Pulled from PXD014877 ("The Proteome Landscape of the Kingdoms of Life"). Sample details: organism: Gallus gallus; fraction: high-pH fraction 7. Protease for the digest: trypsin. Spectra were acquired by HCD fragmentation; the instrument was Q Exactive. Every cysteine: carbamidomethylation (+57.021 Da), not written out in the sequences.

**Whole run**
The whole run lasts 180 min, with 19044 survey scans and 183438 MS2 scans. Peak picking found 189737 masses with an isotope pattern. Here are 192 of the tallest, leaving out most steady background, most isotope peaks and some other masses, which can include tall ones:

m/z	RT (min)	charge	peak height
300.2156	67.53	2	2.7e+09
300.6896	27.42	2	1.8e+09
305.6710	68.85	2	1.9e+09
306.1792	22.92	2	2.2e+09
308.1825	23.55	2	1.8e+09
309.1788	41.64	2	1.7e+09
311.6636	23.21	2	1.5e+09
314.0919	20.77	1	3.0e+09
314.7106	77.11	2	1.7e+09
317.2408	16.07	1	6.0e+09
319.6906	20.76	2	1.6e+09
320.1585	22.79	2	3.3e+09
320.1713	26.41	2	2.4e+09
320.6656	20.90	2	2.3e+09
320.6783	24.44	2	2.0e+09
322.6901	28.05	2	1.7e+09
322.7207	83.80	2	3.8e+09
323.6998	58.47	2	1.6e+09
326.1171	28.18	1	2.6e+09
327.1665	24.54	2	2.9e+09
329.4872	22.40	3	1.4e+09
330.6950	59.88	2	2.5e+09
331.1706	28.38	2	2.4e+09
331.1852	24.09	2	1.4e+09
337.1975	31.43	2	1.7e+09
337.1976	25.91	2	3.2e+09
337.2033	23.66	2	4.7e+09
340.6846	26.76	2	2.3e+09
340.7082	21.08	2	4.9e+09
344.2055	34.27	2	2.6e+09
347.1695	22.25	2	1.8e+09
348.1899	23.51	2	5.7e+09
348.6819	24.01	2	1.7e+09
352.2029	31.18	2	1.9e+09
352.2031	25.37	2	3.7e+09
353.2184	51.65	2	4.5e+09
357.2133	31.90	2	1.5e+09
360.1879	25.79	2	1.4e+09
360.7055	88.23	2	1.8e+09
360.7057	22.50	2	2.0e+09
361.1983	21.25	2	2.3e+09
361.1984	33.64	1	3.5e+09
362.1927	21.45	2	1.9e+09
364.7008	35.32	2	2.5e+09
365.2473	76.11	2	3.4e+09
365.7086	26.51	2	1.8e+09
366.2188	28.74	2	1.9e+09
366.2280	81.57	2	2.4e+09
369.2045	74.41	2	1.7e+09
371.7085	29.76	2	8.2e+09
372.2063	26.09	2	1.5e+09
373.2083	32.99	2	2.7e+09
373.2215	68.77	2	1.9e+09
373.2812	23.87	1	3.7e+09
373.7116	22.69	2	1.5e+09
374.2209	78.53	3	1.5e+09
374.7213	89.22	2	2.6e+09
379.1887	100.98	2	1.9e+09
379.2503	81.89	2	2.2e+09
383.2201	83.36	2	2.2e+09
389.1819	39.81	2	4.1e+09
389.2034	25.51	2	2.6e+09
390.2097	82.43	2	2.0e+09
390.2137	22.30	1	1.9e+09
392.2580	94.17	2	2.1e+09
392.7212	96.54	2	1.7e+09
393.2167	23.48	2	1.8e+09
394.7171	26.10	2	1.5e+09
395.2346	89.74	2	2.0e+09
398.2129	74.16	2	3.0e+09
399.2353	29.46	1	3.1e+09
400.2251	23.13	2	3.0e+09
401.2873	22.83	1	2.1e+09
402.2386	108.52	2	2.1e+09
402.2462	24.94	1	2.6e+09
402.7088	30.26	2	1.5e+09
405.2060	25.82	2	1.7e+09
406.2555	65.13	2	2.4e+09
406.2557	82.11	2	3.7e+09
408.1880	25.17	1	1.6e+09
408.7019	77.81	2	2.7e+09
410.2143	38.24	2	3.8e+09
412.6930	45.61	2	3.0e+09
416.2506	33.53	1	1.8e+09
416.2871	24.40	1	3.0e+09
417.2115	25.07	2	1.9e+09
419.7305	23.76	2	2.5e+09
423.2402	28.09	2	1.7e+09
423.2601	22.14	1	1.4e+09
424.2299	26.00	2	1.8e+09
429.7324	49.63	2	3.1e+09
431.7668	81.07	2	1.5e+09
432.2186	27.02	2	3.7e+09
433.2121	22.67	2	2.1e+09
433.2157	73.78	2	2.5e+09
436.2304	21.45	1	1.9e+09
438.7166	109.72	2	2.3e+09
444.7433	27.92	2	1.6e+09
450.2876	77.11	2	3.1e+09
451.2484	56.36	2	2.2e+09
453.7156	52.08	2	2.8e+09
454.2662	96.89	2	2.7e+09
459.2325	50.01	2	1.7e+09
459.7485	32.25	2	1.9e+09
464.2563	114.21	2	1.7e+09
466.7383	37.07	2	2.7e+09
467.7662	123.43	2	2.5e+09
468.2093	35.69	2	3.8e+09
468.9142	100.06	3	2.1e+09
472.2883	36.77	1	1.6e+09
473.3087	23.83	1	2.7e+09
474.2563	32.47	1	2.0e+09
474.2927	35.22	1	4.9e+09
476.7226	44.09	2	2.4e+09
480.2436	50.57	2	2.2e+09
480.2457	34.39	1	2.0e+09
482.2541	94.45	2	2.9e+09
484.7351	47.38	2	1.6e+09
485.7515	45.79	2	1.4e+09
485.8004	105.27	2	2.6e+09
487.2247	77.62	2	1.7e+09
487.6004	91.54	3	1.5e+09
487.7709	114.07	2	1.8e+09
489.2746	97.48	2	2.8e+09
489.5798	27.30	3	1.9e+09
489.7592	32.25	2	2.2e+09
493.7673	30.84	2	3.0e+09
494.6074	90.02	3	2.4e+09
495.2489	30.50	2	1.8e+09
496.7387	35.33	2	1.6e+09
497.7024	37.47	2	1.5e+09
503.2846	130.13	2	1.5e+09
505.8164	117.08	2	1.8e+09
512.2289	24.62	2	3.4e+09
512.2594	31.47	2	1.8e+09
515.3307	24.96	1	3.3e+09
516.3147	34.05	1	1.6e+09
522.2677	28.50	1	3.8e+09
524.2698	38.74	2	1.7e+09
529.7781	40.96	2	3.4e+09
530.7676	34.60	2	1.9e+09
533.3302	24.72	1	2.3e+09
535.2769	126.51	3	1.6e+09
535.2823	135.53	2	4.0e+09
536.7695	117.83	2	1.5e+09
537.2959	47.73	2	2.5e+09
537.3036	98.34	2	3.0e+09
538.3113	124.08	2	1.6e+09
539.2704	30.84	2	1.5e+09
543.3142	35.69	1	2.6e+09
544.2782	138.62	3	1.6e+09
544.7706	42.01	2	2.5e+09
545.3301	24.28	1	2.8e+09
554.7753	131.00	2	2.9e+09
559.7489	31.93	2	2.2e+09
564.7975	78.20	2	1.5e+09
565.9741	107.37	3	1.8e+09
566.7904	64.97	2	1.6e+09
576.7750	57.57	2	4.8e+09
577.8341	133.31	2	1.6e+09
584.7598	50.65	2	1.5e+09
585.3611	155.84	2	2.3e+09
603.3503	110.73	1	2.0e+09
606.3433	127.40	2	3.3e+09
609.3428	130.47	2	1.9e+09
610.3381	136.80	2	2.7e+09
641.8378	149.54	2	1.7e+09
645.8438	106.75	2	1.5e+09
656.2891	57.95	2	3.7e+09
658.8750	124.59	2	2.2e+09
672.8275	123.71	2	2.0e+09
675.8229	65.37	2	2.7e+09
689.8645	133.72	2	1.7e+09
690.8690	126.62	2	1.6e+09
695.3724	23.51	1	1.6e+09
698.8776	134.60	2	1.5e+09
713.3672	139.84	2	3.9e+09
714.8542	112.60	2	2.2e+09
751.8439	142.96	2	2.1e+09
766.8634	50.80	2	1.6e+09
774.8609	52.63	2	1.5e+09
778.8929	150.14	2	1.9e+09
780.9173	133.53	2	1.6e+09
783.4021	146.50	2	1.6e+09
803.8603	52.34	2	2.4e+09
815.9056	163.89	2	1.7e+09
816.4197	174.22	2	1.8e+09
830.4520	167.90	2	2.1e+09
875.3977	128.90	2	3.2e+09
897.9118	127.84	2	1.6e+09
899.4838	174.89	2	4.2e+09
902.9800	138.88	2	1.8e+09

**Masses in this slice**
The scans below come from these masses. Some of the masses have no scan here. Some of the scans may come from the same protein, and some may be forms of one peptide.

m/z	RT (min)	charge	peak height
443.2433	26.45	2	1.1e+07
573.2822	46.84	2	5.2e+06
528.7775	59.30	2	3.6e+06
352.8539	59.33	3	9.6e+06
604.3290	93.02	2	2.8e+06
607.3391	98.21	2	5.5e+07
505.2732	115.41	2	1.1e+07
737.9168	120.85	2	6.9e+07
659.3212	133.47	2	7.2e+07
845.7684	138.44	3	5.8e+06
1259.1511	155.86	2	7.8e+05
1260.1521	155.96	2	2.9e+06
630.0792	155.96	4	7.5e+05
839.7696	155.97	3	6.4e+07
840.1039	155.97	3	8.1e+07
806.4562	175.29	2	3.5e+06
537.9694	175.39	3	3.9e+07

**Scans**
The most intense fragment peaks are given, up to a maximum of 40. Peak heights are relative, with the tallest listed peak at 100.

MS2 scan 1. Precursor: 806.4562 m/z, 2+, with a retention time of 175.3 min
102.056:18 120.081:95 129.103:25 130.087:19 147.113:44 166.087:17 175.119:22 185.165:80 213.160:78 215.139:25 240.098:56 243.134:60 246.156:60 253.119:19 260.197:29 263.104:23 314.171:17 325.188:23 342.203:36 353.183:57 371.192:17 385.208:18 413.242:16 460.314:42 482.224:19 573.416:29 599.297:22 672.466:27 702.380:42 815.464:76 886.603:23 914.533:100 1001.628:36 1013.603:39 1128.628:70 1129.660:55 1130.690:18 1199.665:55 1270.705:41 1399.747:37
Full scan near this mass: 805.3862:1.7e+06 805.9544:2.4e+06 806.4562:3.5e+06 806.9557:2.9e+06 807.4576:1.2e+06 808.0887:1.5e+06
Best candidate: VLEAADVVLEVLDAR (prob. 90%)
From: G protein nucleolar 3 like (GN3L, A0A8V0X039)
What each peak is: {"175.119": "y1", "246.156": "y2", "702.380": "y6", "815.464": "y7", "914.533": "y8", "1013.603": "y9", "1128.628": "y10", "1199.665": "y11", "1270.705": "y12", "1399.747": "y13", "213.160": "b2", "342.203": "b3", "413.242": "b4", "185.165": "a2", "215.139": "internal-LE-CO", "243.134": "internal-LE", "314.171": "internal-LEA", "385.208": "internal-LEAA", "102.056": "imm E"}

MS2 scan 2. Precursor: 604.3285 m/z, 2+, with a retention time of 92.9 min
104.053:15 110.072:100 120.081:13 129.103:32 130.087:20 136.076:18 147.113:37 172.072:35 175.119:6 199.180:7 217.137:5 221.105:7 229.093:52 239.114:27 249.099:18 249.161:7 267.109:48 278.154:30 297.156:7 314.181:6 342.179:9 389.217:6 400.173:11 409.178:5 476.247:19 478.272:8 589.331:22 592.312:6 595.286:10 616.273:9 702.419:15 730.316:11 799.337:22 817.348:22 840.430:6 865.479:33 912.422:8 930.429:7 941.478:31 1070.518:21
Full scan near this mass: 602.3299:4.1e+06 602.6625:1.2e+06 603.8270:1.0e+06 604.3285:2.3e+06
Best candidate: NGGIYILSNQK selected as M+1 (prob. 99%)
From: Glutamine-dependent NAD(+) synthetase (NADSYN1, Q5ZMA6)
What each peak is: {"147.113": "y1", "389.217": "y3", "476.247": "y4", "589.331": "y5", "702.419": "y6", "865.479": "y7", "172.072": "b2", "229.093": "b3", "342.179": "b4", "129.103": "y1-H2O", "130.087": "y1-NH3", "314.181": "a4", "136.076": "imm Y"}

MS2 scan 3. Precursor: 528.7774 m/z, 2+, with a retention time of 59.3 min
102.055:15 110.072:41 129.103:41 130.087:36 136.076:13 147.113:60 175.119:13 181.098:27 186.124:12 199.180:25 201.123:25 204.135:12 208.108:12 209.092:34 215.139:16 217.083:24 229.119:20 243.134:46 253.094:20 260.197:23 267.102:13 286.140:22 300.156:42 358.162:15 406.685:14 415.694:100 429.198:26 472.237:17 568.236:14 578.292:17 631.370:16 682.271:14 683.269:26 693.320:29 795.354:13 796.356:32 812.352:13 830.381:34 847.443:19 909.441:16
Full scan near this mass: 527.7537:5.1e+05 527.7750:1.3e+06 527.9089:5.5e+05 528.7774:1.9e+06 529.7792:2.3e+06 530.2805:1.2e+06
Best candidate: LLHDWTSGK (prob. 99%)
From: G protein nucleolar 3 like (GN3L, A0A8V0X039)
What each peak is: {"147.113": "y1", "204.135": "y2", "578.292": "y5", "693.320": "y6", "830.381": "y7", "415.694": "y7^2", "472.237": "y8^2", "129.103": "y1-H2O", "130.087": "y1-NH3", "186.124": "y2-H2O", "406.685": "y7-H2O^2", "199.180": "a2", "110.072": "imm H"}

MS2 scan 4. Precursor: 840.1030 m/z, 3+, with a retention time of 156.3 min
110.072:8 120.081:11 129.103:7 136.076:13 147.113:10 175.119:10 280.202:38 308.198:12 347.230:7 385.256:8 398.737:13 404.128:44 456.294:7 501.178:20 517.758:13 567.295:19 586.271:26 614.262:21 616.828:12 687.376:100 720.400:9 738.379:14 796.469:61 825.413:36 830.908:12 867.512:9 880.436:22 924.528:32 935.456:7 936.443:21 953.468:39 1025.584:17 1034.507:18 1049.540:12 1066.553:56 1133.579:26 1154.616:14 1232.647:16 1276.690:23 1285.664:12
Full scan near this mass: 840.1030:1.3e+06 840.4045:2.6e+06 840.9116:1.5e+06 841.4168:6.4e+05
Best candidate: HIQLLDCPGVVMETGAPTAAAPLR selected as M+1 (prob. 99%)
From: G protein nucleolar 3 like (GN3L, A0A8V0X039)
What each peak is: {"175.119": "y1", "385.256": "y3", "456.294": "y4", "796.469": "y8", "398.737": "y8^2", "867.512": "y9", "924.528": "y10", "1025.584": "y11", "1154.616": "y12", "1285.664": "y13", "720.400": "b6", "880.436": "b7", "1034.507": "b9", "517.758": "b9^2", "1133.579": "b10", "567.295": "b10^2", "1232.647": "b11", "616.828": "b11^2", "110.072": "imm H"}

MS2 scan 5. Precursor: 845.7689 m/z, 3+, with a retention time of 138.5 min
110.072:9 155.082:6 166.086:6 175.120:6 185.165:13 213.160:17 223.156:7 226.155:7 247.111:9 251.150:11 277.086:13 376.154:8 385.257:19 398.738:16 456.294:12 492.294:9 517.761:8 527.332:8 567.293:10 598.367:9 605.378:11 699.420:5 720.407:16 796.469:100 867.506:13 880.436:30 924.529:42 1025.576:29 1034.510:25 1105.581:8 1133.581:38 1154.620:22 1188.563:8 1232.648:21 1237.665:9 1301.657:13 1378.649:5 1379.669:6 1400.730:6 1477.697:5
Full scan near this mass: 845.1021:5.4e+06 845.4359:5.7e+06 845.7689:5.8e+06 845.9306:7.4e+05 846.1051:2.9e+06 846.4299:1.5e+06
Best candidate: HIQLLDCPGVVM[Oxidation]ETGAPTAAAPLR selected as M+2 (prob. 99%)
From: G protein nucleolar 3 like (GN3L, A0A8V0X039)
What each peak is: {"175.120": "y1", "385.257": "y3", "456.294": "y4", "527.332": "y5", "598.367": "y6", "699.420": "y7", "796.469": "y8", "398.738": "y8^2", "867.506": "y9", "924.529": "y10", "1025.576": "y11", "1154.620": "y12", "1301.657": "y13", "1400.730": "y14", "251.150": "b2", "492.294": "b4", "605.378": "b5", "720.407": "b6", "880.436": "b7", "1034.510": "b9", "517.761": "b9^2", "1133.581": "b10", "567.293": "b10^2", "1232.648": "b11", "223.156": "a2", "1105.581": "a10", "155.082": "internal-PG", "247.111": "internal-VM[Oxidation]", "277.086": "internal-M[Oxidation]E", "376.154": "internal-VM[Oxidation]E", "110.072": "imm H"}

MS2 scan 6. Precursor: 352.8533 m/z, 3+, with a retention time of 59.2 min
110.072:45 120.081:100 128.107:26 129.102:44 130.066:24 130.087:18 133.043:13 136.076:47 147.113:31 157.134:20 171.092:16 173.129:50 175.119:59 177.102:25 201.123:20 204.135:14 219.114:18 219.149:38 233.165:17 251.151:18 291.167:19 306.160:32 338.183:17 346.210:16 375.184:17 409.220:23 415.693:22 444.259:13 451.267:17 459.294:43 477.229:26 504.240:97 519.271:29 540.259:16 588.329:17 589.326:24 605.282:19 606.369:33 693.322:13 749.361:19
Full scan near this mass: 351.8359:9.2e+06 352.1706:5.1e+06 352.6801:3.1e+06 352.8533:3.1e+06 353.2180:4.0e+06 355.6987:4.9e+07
The same neutral mass as scan 3, at another charge and at about the same time. Recurring here: that scan's y1, y2, y6 and y7^2.
Best candidate: LLHDWTSGK (prob. 90%)
From: G protein nucleolar 3 like (GN3L, A0A8V0X039)
What each peak is: {"147.113": "y1", "204.135": "y2", "291.167": "y3", "693.322": "y6", "415.693": "y7^2", "129.102": "y1-H2O", "130.087": "y1-NH3", "375.184": "y4-NH3", "110.072": "imm H"}

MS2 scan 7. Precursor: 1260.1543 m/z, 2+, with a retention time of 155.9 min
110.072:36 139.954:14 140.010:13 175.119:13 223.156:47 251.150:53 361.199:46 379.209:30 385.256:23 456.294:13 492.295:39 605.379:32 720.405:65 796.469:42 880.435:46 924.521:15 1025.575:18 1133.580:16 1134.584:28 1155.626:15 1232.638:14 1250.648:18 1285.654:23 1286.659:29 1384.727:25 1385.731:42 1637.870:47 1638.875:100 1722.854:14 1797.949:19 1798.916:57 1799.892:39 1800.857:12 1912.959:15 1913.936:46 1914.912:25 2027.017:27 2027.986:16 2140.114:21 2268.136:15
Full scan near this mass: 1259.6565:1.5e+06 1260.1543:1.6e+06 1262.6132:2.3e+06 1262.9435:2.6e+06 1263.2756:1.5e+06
Best candidate: HIQLLDCPGVVMETGAPTAAAPLR selected as M+2 (prob. 99%)
From: G protein nucleolar 3 like (GN3L, A0A8V0X039)
What each peak is: {"175.119": "y1", "385.256": "y3", "456.294": "y4", "796.469": "y8", "924.521": "y10", "1025.575": "y11", "1285.654": "y13", "1384.727": "y14", "1637.870": "y17", "251.150": "b2", "379.209": "b3", "492.295": "b4", "605.379": "b5", "720.405": "b6", "880.435": "b7", "1133.580": "b10", "1232.638": "b11", "361.199": "b3-H2O", "223.156": "a2", "1250.648": "parent-NH3^2", "110.072": "imm H", "1134.584": "b10+i", "1286.659": "y13+i", "1385.731": "y14+i", "1638.875": "y17+i"}

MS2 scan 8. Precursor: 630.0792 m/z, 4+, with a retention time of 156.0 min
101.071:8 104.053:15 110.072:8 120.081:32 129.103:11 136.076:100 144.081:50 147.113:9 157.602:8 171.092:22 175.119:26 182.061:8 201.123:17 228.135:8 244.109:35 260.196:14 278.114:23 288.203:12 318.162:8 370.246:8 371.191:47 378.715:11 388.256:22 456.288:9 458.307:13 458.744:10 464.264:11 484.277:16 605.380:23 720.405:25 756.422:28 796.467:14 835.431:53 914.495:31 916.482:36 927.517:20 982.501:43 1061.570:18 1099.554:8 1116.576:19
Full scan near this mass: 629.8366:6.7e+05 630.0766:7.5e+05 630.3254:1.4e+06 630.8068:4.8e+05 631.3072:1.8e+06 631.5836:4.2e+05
Best candidate: HIQLLDCPGVVMETGAPTAAAPLR (prob. 90%)
From: G protein nucleolar 3 like (GN3L, A0A8V0X039)
What each peak is: {"175.119": "y1", "288.203": "y2", "456.288": "y4", "796.467": "y8", "605.380": "b5", "720.405": "b6", "101.071": "imm Q", "104.053": "imm M", "110.072": "imm H"}

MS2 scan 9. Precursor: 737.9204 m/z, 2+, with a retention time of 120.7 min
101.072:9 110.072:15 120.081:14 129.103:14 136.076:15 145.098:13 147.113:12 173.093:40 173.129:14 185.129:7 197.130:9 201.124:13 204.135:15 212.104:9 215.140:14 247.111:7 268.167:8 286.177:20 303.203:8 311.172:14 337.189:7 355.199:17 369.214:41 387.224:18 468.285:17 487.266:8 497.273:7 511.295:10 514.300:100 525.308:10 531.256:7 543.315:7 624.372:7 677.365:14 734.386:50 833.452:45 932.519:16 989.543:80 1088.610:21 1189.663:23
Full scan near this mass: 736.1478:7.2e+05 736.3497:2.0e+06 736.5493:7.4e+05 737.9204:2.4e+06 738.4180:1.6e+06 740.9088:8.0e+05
Best candidate: TAITVGVVGYPNVGK (prob. 99%)
From: G protein nucleolar 3 like (GN3L, A0A8V0X039)
What each peak is: {"147.113": "y1", "204.135": "y2", "303.203": "y3", "514.300": "y5", "677.365": "y6", "734.386": "y7", "833.452": "y8", "932.519": "y9", "989.543": "y10", "1088.610": "y11", "1189.663": "y12", "173.093": "b2", "286.177": "b3", "387.224": "b4", "543.315": "b6", "129.103": "y1-H2O", "497.273": "y5-NH3", "268.167": "b3-H2O", "369.214": "b4-H2O", "468.285": "b5-H2O", "525.308": "b6-H2O", "624.372": "b7-H2O", "145.098": "a2", "173.129": "internal-TV-CO", "185.129": "internal-AI", "197.130": "internal-IT-H2O", "201.124": "internal-TV", "212.104": "internal-PN", "215.140": "internal-IT", "311.172": "internal-PNV", "136.076": "imm Y"}

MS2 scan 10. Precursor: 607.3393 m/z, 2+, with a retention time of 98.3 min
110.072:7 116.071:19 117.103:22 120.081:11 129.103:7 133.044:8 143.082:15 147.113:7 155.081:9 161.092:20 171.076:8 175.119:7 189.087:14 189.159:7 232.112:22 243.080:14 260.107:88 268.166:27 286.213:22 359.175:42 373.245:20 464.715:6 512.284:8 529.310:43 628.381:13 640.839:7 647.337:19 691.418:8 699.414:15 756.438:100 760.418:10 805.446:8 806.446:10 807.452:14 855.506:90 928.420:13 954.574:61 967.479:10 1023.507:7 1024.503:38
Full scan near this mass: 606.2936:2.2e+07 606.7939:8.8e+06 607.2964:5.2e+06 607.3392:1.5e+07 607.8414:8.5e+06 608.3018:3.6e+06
Best candidate: VCVVGAVPGVTR (prob. 99%)
From: G protein nucleolar 3 like (GN3L, A0A8V0X039)
What each peak is: {"175.119": "y1", "529.310": "y5", "628.381": "y6", "699.414": "y7", "756.438": "y8", "855.506": "y9", "954.574": "y10", "260.107": "b2", "359.175": "b3", "512.284": "y5-NH3", "232.112": "a2", "155.081": "internal-PG", "268.166": "internal-AVP", "133.044": "imm C(cam)"}

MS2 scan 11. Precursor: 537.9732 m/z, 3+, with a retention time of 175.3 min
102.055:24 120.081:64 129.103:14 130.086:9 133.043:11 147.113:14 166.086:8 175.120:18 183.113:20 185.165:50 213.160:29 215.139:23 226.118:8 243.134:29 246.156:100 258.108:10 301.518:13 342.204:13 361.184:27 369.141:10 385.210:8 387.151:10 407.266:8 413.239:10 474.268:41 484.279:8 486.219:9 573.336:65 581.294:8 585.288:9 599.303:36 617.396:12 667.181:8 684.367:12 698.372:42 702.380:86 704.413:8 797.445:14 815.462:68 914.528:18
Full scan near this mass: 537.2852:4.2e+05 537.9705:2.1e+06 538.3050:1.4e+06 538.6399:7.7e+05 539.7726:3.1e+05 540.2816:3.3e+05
Same neutral mass as scan 1, at another charge and at about the same time. Shared peaks include scan 1's b2, b3, b4, y1, y2, y6, y7 and y8.
Best candidate: VLEAADVVLEVLDAR (prob. 90%)
From: G protein nucleolar 3 like (GN3L, A0A8V0X039)
What each peak is: {"175.120": "y1", "246.156": "y2", "361.184": "y3", "474.268": "y4", "573.336": "y5", "702.380": "y6", "815.462": "y7", "914.528": "y8", "213.160": "b2", "342.204": "b3", "413.239": "b4", "484.279": "b5", "599.303": "b6", "698.372": "b7", "797.445": "b8", "684.367": "y6-H2O", "581.294": "b6-H2O", "185.165": "a2", "215.139": "internal-LE-CO", "243.134": "internal-LE", "258.108": "internal-AAD", "385.210": "internal-LEAA", "387.151": "internal-EAAD", "102.055": "imm E"}

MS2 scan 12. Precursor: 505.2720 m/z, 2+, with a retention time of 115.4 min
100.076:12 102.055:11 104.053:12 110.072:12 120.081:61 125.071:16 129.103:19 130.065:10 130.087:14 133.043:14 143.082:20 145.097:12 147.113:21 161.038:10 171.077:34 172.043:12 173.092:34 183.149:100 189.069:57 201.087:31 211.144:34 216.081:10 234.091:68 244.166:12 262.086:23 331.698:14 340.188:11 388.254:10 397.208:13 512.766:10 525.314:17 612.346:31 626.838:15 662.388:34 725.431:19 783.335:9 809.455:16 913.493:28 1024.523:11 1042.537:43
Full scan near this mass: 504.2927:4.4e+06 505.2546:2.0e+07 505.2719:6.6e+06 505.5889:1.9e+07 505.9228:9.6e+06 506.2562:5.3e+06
Best candidate: AEFPTVAFK (prob. 90%)
From: G protein nucleolar 3 like (GN3L, A0A8V0X039)
What each peak is: {"147.113": "y1", "662.388": "y6", "331.698": "y6^2", "809.455": "y7", "201.087": "b2", "129.103": "y1-H2O", "130.087": "y1-NH3", "173.092": "a2", "102.055": "imm E", "120.081": "imm F"}

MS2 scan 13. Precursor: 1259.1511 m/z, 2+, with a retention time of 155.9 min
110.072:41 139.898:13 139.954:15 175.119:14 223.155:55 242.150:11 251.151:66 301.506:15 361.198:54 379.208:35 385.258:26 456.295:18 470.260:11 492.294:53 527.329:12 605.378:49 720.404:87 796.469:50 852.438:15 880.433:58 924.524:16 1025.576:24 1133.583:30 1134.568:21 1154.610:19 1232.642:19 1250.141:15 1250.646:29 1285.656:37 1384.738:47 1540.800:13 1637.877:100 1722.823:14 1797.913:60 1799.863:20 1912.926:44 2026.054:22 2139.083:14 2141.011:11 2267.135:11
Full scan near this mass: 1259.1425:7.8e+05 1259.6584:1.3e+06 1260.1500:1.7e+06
Same neutral mass as scan 8, in a different charge state and at about the same time. The peaks in common include that scan's b5, b6, y1, y4 and y8.
Best candidate: HIQLLDCPGVVMETGAPTAAAPLR (prob. 99%)
From: G protein nucleolar 3 like (GN3L, A0A8V0X039)
What each peak is: {"175.119": "y1", "385.258": "y3", "456.295": "y4", "527.329": "y5", "796.469": "y8", "924.524": "y10", "1025.576": "y11", "1154.610": "y12", "1285.656": "y13", "1384.738": "y14", "1540.800": "y16", "1637.877": "y17", "1797.913": "y18", "1912.926": "y19", "2139.083": "y21", "2267.135": "y22", "251.151": "b2", "379.208": "b3", "492.294": "b4", "605.378": "b5", "720.404": "b6", "880.433": "b7", "1133.583": "b10", "1232.642": "b11", "361.198": "b3-H2O", "223.155": "a2", "852.438": "a7", "1250.141": "parent-H2O^2", "1250.646": "parent-NH3^2", "242.150": "internal-IQ", "470.260": "internal-QLLD", "110.072": "imm H"}

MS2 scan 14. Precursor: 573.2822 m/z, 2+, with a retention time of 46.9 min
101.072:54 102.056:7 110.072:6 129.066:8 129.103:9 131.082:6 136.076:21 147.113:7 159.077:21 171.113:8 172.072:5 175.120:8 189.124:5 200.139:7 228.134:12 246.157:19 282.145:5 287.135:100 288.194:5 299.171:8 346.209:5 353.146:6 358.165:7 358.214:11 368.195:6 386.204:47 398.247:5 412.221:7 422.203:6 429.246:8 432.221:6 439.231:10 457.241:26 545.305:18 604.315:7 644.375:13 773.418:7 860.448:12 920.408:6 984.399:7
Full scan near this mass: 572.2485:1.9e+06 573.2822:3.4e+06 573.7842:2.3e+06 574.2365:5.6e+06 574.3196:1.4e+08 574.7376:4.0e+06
Best candidate: NGNSEVLADAR (prob. 99%)
From: Glutamine-dependent NAD(+) synthetase (NADSYN1, Q5ZMA6)
What each peak is: {"175.120": "y1", "246.157": "y2", "432.221": "y4", "545.305": "y5", "644.375": "y6", "773.418": "y7", "860.448": "y8", "172.072": "b2", "102.056": "imm E"}

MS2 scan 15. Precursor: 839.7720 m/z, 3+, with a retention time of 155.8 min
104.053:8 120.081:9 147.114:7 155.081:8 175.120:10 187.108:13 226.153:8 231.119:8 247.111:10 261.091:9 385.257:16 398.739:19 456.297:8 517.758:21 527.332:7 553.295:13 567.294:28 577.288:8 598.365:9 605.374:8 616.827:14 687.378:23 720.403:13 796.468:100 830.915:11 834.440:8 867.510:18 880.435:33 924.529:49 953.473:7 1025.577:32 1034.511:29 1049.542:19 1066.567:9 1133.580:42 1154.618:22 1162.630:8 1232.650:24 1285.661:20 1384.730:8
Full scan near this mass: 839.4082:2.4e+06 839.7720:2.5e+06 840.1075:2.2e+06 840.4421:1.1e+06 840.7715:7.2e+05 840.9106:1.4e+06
The same neutral mass as scan 8, at another charge and at about the same time. Recurring here: scan 8's b5, b6, y1, y4 and y8.
Best candidate: HIQLLDCPGVVMETGAPTAAAPLR (prob. 99%)
From: G protein nucleolar 3 like (GN3L, A0A8V0X039)
What each peak is: {"175.120": "y1", "385.257": "y3", "456.297": "y4", "527.332": "y5", "598.365": "y6", "796.468": "y8", "398.739": "y8^2", "867.510": "y9", "924.529": "y10", "1025.577": "y11", "1154.618": "y12", "1285.661": "y13", "1384.730": "y14", "605.374": "b5", "720.403": "b6", "880.435": "b7", "1034.511": "b9", "517.758": "b9^2", "1133.580": "b10", "567.294": "b10^2", "1232.650": "b11", "616.827": "b11^2", "155.081": "internal-PG", "231.119": "internal-VM", "261.091": "internal-ME", "104.053": "imm M"}

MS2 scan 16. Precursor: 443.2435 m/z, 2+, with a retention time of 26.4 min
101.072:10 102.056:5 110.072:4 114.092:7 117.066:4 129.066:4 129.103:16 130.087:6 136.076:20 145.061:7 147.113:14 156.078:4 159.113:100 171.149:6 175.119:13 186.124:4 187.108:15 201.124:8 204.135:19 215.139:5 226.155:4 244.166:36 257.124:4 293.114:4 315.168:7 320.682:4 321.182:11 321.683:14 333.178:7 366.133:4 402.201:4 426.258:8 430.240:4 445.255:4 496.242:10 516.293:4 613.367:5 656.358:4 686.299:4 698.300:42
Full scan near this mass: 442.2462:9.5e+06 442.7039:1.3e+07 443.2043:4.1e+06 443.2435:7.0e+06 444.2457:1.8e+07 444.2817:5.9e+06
Best candidate: SGQPLIDR (prob. 40%); AGPSQLQGK (prob. 15%)
The fragments do not clearly separate these candidates.
What each peak is for the leading candidate: {"175.119": "y1", "613.367": "y5", "145.061": "b2", "117.066": "a2", "101.072": "imm Q"}

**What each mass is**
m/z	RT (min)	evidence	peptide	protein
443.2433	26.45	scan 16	SGQPLIDR (only a guess)	-
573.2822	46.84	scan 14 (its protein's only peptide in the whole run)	NGNSEVLADAR	NADSYN1 (rests on one peptide)
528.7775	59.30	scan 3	LLHDWTSGK	GN3L
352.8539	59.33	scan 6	LLHDWTSGK	GN3L
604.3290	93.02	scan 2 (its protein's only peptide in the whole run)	NGGIYILSNQK selected as M+1	NADSYN1 (rests on one peptide)
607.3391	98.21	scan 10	VCVVGAVPGVTR	GN3L
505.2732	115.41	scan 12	AEFPTVAFK	GN3L
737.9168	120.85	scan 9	TAITVGVVGYPNVGK	GN3L
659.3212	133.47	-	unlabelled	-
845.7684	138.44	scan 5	HIQLLDCPGVVM[Oxidation]ETGAPTAAAPLR selected as M+2	GN3L
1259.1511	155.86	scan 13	HIQLLDCPGVVMETGAPTAAAPLR	GN3L
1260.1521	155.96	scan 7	HIQLLDCPGVVMETGAPTAAAPLR selected as M+2	GN3L
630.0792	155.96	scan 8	HIQLLDCPGVVMETGAPTAAAPLR	GN3L
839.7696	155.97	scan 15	HIQLLDCPGVVMETGAPTAAAPLR	GN3L
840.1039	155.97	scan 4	HIQLLDCPGVVMETGAPTAAAPLR selected as M+1	GN3L
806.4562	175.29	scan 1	VLEAADVVLEVLDAR	GN3L
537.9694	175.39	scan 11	VLEAADVVLEVLDAR	GN3L

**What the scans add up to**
- Scans 1, 3, 4, 5, 6, 7, 8, 9, 10, 11, 12, 13 and 15: 6 peptides of G protein nucleolar 3 like (GN3L, A0A8V0X039). These scans cover residues 111-125, 172-180, 231-245, 257-268, 278-301 and 369-377 of its 570 residues.
- Scans 2 and 14: 2 peptides of Glutamine-dependent NAD(+) synthetase (NADSYN1, Q5ZMA6). These scans cover residues 223-233 and 382-392 of its 707 residues.